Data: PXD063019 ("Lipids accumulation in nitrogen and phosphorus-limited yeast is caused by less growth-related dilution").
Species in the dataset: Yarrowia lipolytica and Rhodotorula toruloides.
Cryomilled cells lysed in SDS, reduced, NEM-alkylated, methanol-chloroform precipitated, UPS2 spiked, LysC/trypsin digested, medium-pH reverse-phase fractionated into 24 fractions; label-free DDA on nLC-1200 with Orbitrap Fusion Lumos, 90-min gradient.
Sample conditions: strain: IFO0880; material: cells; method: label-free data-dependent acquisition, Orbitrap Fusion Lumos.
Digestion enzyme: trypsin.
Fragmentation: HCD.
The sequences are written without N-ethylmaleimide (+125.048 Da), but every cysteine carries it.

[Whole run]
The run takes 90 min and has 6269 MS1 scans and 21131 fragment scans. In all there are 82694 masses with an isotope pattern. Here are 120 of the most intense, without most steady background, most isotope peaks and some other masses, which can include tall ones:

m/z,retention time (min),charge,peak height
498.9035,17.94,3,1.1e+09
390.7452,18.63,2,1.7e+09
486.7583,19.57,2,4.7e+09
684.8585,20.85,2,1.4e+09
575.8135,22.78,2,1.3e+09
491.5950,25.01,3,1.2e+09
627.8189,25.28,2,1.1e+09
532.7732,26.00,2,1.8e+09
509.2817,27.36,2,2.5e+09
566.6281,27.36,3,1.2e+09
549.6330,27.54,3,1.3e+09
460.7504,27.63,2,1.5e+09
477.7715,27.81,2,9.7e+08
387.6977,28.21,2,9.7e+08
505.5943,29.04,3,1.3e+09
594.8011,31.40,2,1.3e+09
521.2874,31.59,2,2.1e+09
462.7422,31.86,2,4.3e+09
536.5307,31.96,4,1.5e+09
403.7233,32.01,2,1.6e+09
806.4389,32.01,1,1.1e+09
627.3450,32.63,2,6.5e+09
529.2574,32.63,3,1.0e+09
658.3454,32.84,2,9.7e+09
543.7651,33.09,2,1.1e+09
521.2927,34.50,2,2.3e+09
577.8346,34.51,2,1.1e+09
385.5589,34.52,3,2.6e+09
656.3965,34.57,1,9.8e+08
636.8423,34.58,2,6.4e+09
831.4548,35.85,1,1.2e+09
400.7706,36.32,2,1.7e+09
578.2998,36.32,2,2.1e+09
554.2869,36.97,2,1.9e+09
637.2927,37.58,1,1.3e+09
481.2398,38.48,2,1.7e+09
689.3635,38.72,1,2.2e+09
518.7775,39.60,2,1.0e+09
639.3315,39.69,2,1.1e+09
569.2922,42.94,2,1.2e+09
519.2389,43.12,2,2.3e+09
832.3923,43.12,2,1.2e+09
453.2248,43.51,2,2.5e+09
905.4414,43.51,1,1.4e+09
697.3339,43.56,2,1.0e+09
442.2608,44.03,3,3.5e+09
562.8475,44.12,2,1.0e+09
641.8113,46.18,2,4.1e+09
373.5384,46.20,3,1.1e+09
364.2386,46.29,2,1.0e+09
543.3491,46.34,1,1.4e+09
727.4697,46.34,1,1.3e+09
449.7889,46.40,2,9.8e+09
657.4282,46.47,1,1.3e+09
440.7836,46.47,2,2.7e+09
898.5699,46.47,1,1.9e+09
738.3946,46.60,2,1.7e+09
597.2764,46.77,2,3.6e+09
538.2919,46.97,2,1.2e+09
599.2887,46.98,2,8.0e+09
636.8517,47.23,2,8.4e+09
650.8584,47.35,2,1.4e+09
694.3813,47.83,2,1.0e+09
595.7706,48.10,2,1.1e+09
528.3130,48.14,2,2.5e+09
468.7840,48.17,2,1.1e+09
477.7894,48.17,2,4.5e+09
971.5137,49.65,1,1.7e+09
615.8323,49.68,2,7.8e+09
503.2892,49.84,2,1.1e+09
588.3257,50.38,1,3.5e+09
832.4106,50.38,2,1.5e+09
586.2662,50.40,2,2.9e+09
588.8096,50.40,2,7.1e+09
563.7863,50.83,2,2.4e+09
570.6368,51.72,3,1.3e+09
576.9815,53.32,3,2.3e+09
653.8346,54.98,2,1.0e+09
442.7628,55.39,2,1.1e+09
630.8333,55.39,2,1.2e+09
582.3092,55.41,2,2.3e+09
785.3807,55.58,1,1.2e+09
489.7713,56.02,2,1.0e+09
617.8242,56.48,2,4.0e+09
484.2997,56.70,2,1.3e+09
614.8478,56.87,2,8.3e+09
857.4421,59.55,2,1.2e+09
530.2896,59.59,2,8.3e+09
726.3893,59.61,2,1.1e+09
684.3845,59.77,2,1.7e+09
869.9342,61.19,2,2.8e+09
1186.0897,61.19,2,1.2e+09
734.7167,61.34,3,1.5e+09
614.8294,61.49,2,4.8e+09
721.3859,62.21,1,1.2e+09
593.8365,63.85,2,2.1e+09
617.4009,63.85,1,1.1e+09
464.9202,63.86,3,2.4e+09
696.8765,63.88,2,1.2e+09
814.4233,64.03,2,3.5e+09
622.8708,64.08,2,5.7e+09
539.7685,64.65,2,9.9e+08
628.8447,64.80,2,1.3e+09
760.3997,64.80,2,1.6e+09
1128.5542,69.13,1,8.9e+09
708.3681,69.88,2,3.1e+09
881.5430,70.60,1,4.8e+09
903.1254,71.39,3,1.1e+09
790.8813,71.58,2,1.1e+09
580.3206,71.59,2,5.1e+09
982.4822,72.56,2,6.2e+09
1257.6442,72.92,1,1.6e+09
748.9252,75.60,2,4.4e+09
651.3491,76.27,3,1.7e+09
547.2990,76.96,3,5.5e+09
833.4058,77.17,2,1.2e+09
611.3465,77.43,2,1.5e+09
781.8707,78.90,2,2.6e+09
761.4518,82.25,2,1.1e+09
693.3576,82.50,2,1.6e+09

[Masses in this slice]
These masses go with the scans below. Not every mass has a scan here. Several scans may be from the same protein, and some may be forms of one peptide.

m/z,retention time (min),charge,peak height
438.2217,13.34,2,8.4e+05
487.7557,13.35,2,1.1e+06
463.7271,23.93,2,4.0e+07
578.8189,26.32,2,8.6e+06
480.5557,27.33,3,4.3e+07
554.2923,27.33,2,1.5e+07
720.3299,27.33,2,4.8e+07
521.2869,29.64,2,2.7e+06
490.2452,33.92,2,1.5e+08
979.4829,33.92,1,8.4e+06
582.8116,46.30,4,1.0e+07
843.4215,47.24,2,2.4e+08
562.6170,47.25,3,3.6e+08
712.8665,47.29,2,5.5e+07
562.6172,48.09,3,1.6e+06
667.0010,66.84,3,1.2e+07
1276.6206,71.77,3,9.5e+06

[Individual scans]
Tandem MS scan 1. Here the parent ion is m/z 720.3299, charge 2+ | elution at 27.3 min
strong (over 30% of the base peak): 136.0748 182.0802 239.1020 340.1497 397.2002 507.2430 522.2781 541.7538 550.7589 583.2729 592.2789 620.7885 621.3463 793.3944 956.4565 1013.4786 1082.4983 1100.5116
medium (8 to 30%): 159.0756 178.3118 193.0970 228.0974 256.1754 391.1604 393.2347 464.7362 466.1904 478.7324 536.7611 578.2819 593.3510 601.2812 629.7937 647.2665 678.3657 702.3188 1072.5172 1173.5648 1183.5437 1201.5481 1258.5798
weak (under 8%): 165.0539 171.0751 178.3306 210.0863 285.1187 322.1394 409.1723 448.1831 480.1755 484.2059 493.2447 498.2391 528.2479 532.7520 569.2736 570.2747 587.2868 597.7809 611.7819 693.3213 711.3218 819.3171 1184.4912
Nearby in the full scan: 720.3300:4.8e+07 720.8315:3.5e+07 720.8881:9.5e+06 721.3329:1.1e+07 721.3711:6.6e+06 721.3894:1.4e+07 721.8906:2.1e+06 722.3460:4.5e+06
Call: RVHEVGDYGSTGY
Est. probability: 99%
Protein: phenylalanine--tRNA ligase (FGENESH: predicted gene_2.491, A0A0K3CE56)
Annotation: y1 182.08, y2 239.10, y3 340.15, y5 484.21, y6 647.27, y8 819.32, y11 1184.49, b2 256.18, b3 393.23, b4 522.28, b5 621.35, b6 678.37, b7 793.39, b7 2+ 397.20, b8 956.46, b8 2+ 478.73, b9 1013.48, b9 2+ 507.24, b10 1100.51, b10 2+ 550.76, b11 1201.55, b11 2+ 601.28, b12 1258.58, b12 2+ 629.79, y3-H2O 322.14, y4-H2O 409.17, y5-H2O 466.19, b9-H2O 2+ 498.24, b10-H2O 1082.50, b10-H2O 2+ 541.75, b11-H2O 1183.54, b11-H2O 2+ 592.28, b12-H2O 2+ 620.79, a5 593.35, a10 1072.52, a11 1173.56, p-H2O 2+ 711.32, int. TG 159.08, immonium Y 136.07

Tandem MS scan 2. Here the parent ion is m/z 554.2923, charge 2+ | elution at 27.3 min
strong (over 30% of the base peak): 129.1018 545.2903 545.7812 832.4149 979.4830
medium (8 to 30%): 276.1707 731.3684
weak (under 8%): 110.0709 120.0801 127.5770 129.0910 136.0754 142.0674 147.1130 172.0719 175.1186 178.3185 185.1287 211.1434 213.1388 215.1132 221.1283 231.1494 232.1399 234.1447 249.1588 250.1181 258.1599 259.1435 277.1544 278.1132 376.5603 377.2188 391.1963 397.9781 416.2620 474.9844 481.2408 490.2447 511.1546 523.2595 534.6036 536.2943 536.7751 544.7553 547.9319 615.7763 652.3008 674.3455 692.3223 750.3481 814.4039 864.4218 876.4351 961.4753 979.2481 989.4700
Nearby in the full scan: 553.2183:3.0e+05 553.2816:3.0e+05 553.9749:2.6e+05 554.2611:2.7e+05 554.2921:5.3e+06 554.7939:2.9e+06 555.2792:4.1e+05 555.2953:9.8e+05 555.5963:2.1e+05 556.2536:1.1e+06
Call: KFTGEEALGR
Est. probability: 99%
Protein: BY PROTMAP: gi|647398855|emb|CDR43090.1| RHTO0S07e08196g1_1 [Rhodosporidium toruloides] (FGENESH: predicted gene_7.271, A0A0K3CHQ9)
Annotation: y1 175.12, y2 232.14, y4 416.26, y6 674.35, y7 731.37, y8 832.41, y9 979.48, y9 2+ 490.24, b2 276.17, b3 377.22, b6 692.32, y2-NH3 215.11, y8-H2O 814.40, y9-H2O 961.48, y9-H2O 2+ 481.24, b2-H2O 258.16, b2-NH3 259.14, p-H2O 2+ 545.29, p-NH3 2+ 545.78, int. AL 185.13, immonium F 120.08

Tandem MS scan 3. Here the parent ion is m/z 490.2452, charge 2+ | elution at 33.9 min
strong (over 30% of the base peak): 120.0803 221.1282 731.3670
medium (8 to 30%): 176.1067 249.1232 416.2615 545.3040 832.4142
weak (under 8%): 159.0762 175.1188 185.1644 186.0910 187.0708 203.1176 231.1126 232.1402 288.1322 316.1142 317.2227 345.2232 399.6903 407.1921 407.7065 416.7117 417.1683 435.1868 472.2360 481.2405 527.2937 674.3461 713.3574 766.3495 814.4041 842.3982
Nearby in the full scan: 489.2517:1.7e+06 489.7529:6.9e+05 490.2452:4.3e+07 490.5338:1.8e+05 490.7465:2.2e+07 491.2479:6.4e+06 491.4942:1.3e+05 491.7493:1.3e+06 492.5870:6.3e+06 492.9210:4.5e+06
Against scan 2, the neutral mass is about 128.09 Da lighter. Shared peaks include that scan's y1, y2, y4, y6, y7 and y8. Moved by the same mass: scan 2's b3 to 249.12 (b2 here).
Call: FTGEEALGR
Est. probability: 99%
Protein: BY PROTMAP: gi|647398855|emb|CDR43090.1| RHTO0S07e08196g1_1 [Rhodosporidium toruloides] (FGENESH: predicted gene_7.271, A0A0K3CHQ9)
Annotation: y1 175.12, y2 232.14, y3 345.22, y4 416.26, y5 545.30, y6 674.35, y7 731.37, y8 832.41, y8 2+ 416.71, b2 249.12, b4 435.19, y5-H2O 527.29, y7-H2O 713.36, y8-H2O 814.40, y8-H2O 2+ 407.71, b2-H2O 231.11, b3-H2O 288.13, a2 221.13, a4 407.19, p-H2O 2+ 481.24, int. TG 159.08, int. GE 187.07, int. GEE 316.11, immonium F 120.08

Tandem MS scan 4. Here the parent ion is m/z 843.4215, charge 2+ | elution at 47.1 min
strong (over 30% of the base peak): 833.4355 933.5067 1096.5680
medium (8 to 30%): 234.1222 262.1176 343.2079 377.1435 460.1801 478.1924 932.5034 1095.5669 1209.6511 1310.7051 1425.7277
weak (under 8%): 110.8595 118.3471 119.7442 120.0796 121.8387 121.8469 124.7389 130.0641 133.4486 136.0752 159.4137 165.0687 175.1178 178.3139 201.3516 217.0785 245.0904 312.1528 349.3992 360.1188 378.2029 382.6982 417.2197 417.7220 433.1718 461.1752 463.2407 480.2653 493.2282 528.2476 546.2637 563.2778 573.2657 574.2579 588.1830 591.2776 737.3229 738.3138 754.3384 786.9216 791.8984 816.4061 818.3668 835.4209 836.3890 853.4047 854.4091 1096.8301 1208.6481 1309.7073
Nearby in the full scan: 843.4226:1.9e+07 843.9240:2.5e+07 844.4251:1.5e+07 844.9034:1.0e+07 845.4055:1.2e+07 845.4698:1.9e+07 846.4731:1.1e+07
Call: NFDTLYVPQQHPAR
Est. probability: 99%
Protein: phenylalanine--tRNA ligase (FGENESH: predicted gene_2.491, A0A0K3CE56)
Annotation: y1 175.12, y3 343.21, y4 480.27, y7 833.44, y7 2+ 417.22, y8 932.50, y9 1095.57, y10 1208.65, y11 1309.71, b2 262.12, b3 377.14, b4 478.19, b5 591.28, b6 754.34, b7 853.40, y4-NH3 463.24, y7-NH3 816.41, b2-NH3 245.09, b3-NH3 360.12, b4-H2O 460.18, b5-H2O 573.27, b7-NH3 836.39, a2 234.12, a5 563.28, int. TLY 378.20, int. DTLY 493.23, immonium F 120.08, immonium Y 136.08, b7 M+1 854.41, y8 M+1 933.51

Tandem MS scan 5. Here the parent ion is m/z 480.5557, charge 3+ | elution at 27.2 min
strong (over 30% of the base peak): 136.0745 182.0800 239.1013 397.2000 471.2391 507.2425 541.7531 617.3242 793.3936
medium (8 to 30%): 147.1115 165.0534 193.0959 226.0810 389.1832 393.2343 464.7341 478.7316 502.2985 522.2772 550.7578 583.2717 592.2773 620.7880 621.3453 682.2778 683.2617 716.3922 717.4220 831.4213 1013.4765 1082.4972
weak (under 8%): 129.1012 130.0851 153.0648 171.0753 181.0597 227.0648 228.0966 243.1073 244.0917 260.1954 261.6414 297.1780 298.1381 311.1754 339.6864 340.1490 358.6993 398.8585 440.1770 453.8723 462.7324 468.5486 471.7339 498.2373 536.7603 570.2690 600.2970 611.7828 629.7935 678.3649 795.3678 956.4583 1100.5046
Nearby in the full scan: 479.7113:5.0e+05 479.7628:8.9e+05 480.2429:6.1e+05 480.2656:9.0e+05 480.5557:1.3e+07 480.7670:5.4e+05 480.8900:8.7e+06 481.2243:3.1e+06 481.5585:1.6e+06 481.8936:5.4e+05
The same neutral mass as scan 1, in a different charge state and at about the same time. Recurring here: that scan's b9, b9 2+, b10, b10 2+, b12 2+, y1, y2 and y3.
Call: RVHEVGDYGSTGY
Est. probability: 99%
Protein: phenylalanine--tRNA ligase (FGENESH: predicted gene_2.491, A0A0K3CE56)
Annotation: y1 182.08, y2 239.10, y3 340.15, b3 393.23, b4 522.28, b4 2+ 261.64, b5 621.35, b5 2+ 311.18, b6 678.36, b6 2+ 339.69, b7 793.39, b7 2+ 397.20, b8 956.46, b8 2+ 478.73, b9 1013.48, b9 2+ 507.24, b10 1100.50, b10 2+ 550.76, b12 2+ 629.79, b9-H2O 2+ 498.24, b10-H2O 1082.50, b10-H2O 2+ 541.75, b11-H2O 2+ 592.28, b12-H2O 2+ 620.79, immonium Y 136.07

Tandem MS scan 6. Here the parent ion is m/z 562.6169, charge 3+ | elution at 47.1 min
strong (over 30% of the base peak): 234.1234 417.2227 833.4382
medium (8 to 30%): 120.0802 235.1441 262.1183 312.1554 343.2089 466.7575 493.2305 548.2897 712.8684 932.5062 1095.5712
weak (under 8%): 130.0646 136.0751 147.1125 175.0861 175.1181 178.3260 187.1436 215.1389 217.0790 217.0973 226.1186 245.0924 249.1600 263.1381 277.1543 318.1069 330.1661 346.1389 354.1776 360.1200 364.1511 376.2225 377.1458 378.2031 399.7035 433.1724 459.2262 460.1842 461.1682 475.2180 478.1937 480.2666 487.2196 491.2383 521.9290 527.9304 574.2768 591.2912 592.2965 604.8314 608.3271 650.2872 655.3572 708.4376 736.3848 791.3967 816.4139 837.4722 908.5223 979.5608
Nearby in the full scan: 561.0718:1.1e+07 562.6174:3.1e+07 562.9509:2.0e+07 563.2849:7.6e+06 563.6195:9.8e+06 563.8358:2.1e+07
Same neutral mass as scan 4, in a different charge state and at about the same time. The peaks in common include that scan's b4, y1, y3, y4, y7, y7 2+, y8 and y9.
Call: NFDTLYVPQQHPAR
Est. probability: 99%
Protein: phenylalanine--tRNA ligase (FGENESH: predicted gene_2.491, A0A0K3CE56)
Annotation: y1 175.12, y3 343.21, y4 480.27, y5 608.33, y6 736.38, y7 833.44, y7 2+ 417.22, y8 932.51, y8 2+ 466.76, y9 1095.57, y9 2+ 548.29, y10 2+ 604.83, y11 2+ 655.36, y12 2+ 712.87, b2 262.12, b3 377.15, b4 478.19, y7-NH3 816.41, b2-NH3 245.09, b3-NH3 360.12, b4-H2O 460.18, b4-NH3 461.17, a2 234.12, int. TL-CO 187.14, int. TL 215.14, int. PQ 226.12, int. YV-CO 235.14, int. LY-CO 249.16, int. YV 263.14, int. LY 277.15, int. DTL-H2O 312.16, int. DTL 330.17, int. FDT-H2O 346.14, int. PQQ 354.18, int. FDT 364.15, int. LYV 376.22, int. TLY 378.20, int. PQQH 491.24, int. DTLY 493.23, immonium F 120.08, immonium Y 136.08

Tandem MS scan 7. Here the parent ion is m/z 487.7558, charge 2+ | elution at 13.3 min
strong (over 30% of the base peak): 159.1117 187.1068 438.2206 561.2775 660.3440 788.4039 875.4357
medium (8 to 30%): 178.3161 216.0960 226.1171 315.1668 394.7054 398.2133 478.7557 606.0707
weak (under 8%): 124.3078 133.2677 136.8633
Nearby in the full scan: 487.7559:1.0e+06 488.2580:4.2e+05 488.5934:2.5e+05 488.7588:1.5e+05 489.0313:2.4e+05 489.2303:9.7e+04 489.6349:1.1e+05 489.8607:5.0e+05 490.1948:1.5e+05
Call: VSGAVYHGGK
Est. probability: 99%
Protein: sphinganine-1-phosphate aldolase (AAT19DRAFT_11925, A0A2T0AES9)
Annotation: y4 398.21, y5 561.28, y6 660.34, y8 788.40, y8 2+ 394.71, y9 875.44, y9 2+ 438.22, b2 187.11, b4 315.17, b3-H2O 226.12, a2 159.11, p-H2O 2+ 478.76, int. SGA 216.10

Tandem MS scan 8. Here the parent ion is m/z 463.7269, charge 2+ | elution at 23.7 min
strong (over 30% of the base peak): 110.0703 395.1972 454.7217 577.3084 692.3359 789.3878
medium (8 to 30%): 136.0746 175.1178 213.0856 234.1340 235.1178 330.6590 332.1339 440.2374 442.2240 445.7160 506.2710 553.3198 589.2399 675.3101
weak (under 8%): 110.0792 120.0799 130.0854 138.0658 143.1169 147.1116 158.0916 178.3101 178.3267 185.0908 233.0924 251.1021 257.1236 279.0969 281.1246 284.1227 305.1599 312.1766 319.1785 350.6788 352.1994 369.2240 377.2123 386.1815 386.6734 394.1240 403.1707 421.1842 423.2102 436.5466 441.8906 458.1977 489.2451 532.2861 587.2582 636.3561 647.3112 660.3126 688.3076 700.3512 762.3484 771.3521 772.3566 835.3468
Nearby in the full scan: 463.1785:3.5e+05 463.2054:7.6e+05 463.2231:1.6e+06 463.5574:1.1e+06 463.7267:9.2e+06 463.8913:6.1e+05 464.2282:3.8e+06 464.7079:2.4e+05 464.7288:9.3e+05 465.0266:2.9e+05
Call: HPDAPSFR
Est. probability: 90%
Protein: sphinganine-1-phosphate aldolase (AAT19DRAFT_11925, A0A2T0AES9)
Annotation: y1 175.12, y4 506.27, y5 577.31, y6 692.34, y7 789.39, y7 2+ 395.20, b2 235.12, b4 421.18, y1-NH3 158.09, y2-NH3 305.16, y4-NH3 489.25, y6-NH3 675.31, y7-NH3 772.36, b3-H2O 332.13, b4-H2O 403.17, b6-H2O 587.26, p-H2O 2+ 454.72, int. PS 185.09, int. PD 213.09, int. PDA 284.12, immonium H 110.07, immonium F 120.08

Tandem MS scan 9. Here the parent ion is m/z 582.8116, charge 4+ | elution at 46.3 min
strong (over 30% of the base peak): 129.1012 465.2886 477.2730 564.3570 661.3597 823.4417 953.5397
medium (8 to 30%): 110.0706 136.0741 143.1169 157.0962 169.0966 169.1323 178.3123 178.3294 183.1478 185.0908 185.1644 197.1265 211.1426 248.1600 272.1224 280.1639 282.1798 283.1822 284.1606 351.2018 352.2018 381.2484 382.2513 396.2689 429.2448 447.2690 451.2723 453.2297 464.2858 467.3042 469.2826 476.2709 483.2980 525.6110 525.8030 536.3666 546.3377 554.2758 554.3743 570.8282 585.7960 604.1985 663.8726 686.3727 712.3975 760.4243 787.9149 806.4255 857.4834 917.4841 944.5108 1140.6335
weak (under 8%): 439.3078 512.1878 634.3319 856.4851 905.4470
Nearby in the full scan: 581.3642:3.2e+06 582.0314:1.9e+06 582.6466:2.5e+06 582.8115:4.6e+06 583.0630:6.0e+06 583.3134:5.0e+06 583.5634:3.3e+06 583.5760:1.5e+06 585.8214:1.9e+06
Call: SPSPISQHAPVSPVSPVDVSGRK
Est. probability: 99%
Protein: FGENESH: predicted gene_10.166 protein (FGENESH: predicted gene_10.166, A0A0K3CKJ8)
Annotation: y4 447.27, y5 546.34, y6 661.36, y7 760.42, y8 857.48, y8 2+ 429.24, y9 944.51, y11 1140.63, y11 2+ 570.83, y13 2+ 663.87, y14 2+ 712.40, y20 3+ 686.37, b2 185.09, b3 272.12, b9 905.45, b9 2+ 453.23, y1-H2O 129.10, b12-H2O 2+ 585.80, b13-H2O 2+ 634.33, a2 157.10, int. PVS 284.16, immonium H 110.07

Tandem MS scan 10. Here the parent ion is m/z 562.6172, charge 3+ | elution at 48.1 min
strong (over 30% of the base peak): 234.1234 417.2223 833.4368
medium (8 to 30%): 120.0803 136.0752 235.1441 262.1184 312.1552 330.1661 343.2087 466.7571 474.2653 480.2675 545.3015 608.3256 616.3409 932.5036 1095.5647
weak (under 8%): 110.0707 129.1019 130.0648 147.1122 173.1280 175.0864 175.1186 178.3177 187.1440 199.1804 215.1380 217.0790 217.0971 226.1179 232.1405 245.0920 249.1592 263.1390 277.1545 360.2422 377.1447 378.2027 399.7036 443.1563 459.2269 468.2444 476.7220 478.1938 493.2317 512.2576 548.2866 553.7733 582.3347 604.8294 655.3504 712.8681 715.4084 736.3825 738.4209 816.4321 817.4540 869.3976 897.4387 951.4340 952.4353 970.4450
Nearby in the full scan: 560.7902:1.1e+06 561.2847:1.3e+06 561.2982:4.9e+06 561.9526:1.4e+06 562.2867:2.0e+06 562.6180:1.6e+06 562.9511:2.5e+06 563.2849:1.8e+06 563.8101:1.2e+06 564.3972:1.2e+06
The same precursor as scan 6. Recurring here: that scan's y7 2+, y8, y8 2+, y9, y9 2+, y10 2+, y11 2+ and y12 2+.
Call: NFDTLYVPQQHPAR
Est. probability: 99%
Protein: phenylalanine--tRNA ligase (FGENESH: predicted gene_2.491, A0A0K3CE56)
Annotation: y1 175.12, y3 343.21, y4 480.27, y5 608.33, y6 736.38, y7 833.44, y7 2+ 417.22, y8 932.50, y8 2+ 466.76, y9 1095.56, y9 2+ 548.29, y10 2+ 604.83, y11 2+ 655.35, y12 2+ 712.87, b2 262.12, b3 377.14, b4 478.19, b2-NH3 245.09, a2 234.12, int. TL-CO 187.14, int. TL 215.14, int. PQ 226.12, int. YV-CO 235.14, int. LY-CO 249.16, int. YV 263.14, int. LY 277.15, int. DTL-H2O 312.16, int. DTL 330.17, int. TLY 378.20, int. DTLY 493.23, immonium H 110.07, immonium F 120.08, immonium Y 136.08

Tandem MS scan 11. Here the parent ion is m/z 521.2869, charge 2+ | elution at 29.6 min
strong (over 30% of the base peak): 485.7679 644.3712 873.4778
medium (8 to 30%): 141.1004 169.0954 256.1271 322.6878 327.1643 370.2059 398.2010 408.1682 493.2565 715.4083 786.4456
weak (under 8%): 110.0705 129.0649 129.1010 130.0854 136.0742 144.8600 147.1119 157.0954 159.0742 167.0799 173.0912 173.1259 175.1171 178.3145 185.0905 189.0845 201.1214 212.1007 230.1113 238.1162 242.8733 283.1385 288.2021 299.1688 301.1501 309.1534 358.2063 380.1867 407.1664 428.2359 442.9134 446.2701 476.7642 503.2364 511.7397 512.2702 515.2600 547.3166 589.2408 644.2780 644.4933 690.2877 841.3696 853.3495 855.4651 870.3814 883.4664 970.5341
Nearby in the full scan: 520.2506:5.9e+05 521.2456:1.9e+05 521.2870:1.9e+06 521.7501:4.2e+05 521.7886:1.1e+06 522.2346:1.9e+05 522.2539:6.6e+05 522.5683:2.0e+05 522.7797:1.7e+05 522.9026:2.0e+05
Call: APSAAPTSALR
Est. probability: 99%
Protein: FGENESH: predicted gene_10.166 protein (FGENESH: predicted gene_10.166, A0A0K3CKJ8)
Annotation: y1 175.12, y2 288.20, y4 446.27, y5 547.32, y6 644.37, y6 2+ 322.69, y7 715.41, y7 2+ 358.21, y8 786.45, y9 873.48, y10 970.53, y10 2+ 485.77, b2 169.10, b3 256.13, b4 327.16, b5 398.20, y9-H2O 855.47, y9-H2O 2+ 428.24, y10-H2O 2+ 476.76, b3-H2O 238.12, b4-H2O 309.15, b5-H2O 380.19, a2 141.10, a4 299.17, a5 370.21, int. PS-CO 157.10, int. SA 159.07, int. PS-H2O 167.08, int. PS 185.09, int. TS 189.08, int. SAA-H2O 212.10, int. SAA 230.11

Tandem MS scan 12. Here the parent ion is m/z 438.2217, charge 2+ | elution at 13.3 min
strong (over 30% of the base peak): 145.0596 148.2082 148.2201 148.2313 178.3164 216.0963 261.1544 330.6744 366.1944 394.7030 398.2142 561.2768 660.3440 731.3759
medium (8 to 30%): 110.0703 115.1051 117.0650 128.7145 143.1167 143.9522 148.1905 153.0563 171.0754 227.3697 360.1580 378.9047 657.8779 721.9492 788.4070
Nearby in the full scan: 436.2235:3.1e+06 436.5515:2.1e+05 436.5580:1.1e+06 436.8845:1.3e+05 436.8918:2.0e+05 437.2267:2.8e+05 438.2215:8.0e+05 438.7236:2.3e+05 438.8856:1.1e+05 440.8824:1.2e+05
Against scan 7, the neutral mass is about 99.07 Da lighter. The two peak together, so the shorter may have broken off the longer in the ion source. The peaks in common include that scan's y4, y5, y6, y8 and y8 2+. Shifted by that mass: scan 7's b4 to 216.10 (b3 here).
Call: SGAVYHGGK
Est. probability: 99%
Protein: sphinganine-1-phosphate aldolase (AAT19DRAFT_11925, A0A2T0AES9)
Annotation: y3 261.15, y4 398.21, y5 561.28, y6 660.34, y6 2+ 330.67, y7 731.38, y7 2+ 366.19, y8 788.41, y8 2+ 394.70, b2 145.06, b3 216.10, a2 117.07, immonium H 110.07

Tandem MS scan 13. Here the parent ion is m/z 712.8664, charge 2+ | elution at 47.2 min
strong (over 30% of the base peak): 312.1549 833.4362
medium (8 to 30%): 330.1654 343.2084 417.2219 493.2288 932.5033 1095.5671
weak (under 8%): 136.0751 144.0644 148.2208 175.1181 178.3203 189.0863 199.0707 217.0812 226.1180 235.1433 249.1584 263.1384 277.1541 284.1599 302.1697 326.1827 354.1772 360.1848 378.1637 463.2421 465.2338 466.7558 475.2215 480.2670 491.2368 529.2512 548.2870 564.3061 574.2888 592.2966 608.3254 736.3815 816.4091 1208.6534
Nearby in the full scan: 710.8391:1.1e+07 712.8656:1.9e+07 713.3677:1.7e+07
Compared with scan 4, the neutral mass is about 261.11 Da lighter. Shared peaks include scan 4's y1, y3, y4, y7, y7 2+, y8, y9 and y10. Moved by the same mass: scan 4's b4 to 217.08 (b2 here), b5 to 330.17 (b3 here), b6 to 493.23 (b4 here), b7 to 592.30 (b5 here).
Call: DTLYVPQQHPAR
Est. probability: 99%
Protein: phenylalanine--tRNA ligase (FGENESH: predicted gene_2.491, A0A0K3CE56)
Annotation: y1 175.12, y3 343.21, y4 480.27, y5 608.33, y6 736.38, y7 833.44, y7 2+ 417.22, y8 932.50, y8 2+ 466.76, y9 1095.57, y9 2+ 548.29, y10 1208.65, b2 217.08, b3 330.17, b4 493.23, b5 592.30, y3-NH3 326.18, y4-NH3 463.24, y6-NH3 2+ 360.18, y7-NH3 816.41, b2-H2O 199.07, b3-H2O 312.15, b4-H2O 475.22, b5-H2O 574.29, a2 189.09, a3 302.17, a4 465.23, a5 564.31, int. PQ 226.12, int. YV-CO 235.14, int. LY-CO 249.16, int. YV 263.14, int. LY 277.15, int. PQQ 354.18, int. PQQH 491.24, immonium Y 136.08

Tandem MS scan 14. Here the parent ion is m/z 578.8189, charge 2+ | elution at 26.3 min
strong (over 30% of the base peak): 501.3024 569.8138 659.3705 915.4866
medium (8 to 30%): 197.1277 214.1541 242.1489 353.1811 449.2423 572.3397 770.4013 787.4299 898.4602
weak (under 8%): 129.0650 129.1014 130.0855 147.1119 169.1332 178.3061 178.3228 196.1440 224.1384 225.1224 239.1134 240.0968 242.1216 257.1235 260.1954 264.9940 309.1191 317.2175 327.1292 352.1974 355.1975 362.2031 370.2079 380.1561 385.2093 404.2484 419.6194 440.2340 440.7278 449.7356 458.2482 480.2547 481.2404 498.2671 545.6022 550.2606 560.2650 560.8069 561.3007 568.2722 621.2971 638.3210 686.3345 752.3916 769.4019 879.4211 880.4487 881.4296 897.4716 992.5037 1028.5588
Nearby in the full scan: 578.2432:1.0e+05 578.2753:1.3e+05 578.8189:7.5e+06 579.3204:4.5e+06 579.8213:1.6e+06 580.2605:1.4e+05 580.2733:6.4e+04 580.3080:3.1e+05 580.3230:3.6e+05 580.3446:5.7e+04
Call: QIQQSAPSGLK
Est. probability: 99%
Protein: FGENESH: predicted gene_10.166 protein (FGENESH: predicted gene_10.166, A0A0K3CKJ8)
Annotation: y1 147.11, y2 260.20, y3 317.22, y4 404.25, y5 501.30, y6 572.34, y7 659.37, y8 787.43, y9 915.49, y9 2+ 458.25, b2 242.15, b3 370.21, b4 498.27, y1-H2O 129.10, y1-NH3 130.09, y8-NH3 770.40, y8-H2O 2+ 385.21, y9-H2O 897.47, y9-NH3 898.46, y9-H2O 2+ 449.24, y9-NH3 2+ 449.74, b2-H2O 224.14, b2-NH3 225.12, b3-H2O 352.20, b3-NH3 353.18, b4-H2O 480.25, b4-NH3 481.24, b5-NH3 568.27, b6-H2O 638.32, b9-H2O 879.42, b10-H2O 992.50, a2 214.15, p-H2O 2+ 569.81, int. QQ 257.12, int. PSGL 355.20

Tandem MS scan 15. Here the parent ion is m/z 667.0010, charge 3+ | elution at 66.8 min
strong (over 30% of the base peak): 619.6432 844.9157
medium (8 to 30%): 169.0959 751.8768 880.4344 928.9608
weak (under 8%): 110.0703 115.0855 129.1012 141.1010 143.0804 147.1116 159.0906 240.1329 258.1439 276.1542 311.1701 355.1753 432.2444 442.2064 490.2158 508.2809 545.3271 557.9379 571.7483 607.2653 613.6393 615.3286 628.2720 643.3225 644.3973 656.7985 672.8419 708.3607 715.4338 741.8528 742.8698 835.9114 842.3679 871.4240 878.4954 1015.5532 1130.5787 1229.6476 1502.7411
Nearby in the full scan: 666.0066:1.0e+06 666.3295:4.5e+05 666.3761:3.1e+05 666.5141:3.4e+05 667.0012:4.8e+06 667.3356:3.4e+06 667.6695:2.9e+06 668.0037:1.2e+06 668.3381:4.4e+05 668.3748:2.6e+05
Call: unknown

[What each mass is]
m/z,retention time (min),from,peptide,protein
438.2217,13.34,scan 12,SGAVYHGGK,sphinganine-1-phosphate aldolase (A0A2T0AES9)
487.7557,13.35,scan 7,VSGAVYHGGK,sphinganine-1-phosphate aldolase (A0A2T0AES9)
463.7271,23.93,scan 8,HPDAPSFR,sphinganine-1-phosphate aldolase (A0A2T0AES9)
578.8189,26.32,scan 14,QIQQSAPSGLK,FGENESH: predicted gene_10.166 protein (A0A0K3CKJ8)
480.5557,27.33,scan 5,RVHEVGDYGSTGY,phenylalanine--tRNA ligase (A0A0K3CE56)
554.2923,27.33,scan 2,KFTGEEALGR,BY PROTMAP: gi|647398855|emb|CDR43090.1| RHTO0S07e08196g1_1 [Rhodosporidium toruloides] (A0A0K3CHQ9)
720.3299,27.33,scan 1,RVHEVGDYGSTGY,phenylalanine--tRNA ligase (A0A0K3CE56)
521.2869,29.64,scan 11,APSAAPTSALR,FGENESH: predicted gene_10.166 protein (A0A0K3CKJ8)
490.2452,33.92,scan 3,FTGEEALGR,BY PROTMAP: gi|647398855|emb|CDR43090.1| RHTO0S07e08196g1_1 [Rhodosporidium toruloides] (A0A0K3CHQ9)
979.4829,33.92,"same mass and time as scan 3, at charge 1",FTGEEALGR,BY PROTMAP: gi|647398855|emb|CDR43090.1| RHTO0S07e08196g1_1 [Rhodosporidium toruloides] (A0A0K3CHQ9)
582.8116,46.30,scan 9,SPSPISQHAPVSPVSPVDVSGRK,FGENESH: predicted gene_10.166 protein (A0A0K3CKJ8)
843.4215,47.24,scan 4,NFDTLYVPQQHPAR,phenylalanine--tRNA ligase (A0A0K3CE56)
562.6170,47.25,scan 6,NFDTLYVPQQHPAR,phenylalanine--tRNA ligase (A0A0K3CE56)
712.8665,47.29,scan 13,DTLYVPQQHPAR,phenylalanine--tRNA ligase (A0A0K3CE56)
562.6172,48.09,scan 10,NFDTLYVPQQHPAR,phenylalanine--tRNA ligase (A0A0K3CE56)
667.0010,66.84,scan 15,unlabelled,-
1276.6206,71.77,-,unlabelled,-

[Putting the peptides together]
- Scans 1, 4, 5, 6, 10 and 13: 3 peptides of phenylalanine--tRNA ligase (FGENESH: predicted gene_2.491, A0A0K3CE56). These scans cover residues 286-299 and 326-338 of its 524 residues.
- Scans 2 and 3: 2 peptides of BY PROTMAP: gi|647398855|emb|CDR43090.1| RHTO0S07e08196g1_1 [Rhodosporidium toruloides] (FGENESH: predicted gene_7.271, A0A0K3CHQ9). These scans cover residues 136-145 of its 533 residues.
- Scans 7, 8 and 12: 3 peptides of sphinganine-1-phosphate aldolase (AAT19DRAFT_11925, A0A2T0AES9). These scans cover residues 96-103 and 135-144 of its 559 residues.
- Scans 9, 11 and 14: 3 peptides of FGENESH: predicted gene_10.166 protein (FGENESH: predicted gene_10.166, A0A0K3CKJ8). These scans cover residues 876-886, 1069-1091 and 1184-1194 of its 1371 residues.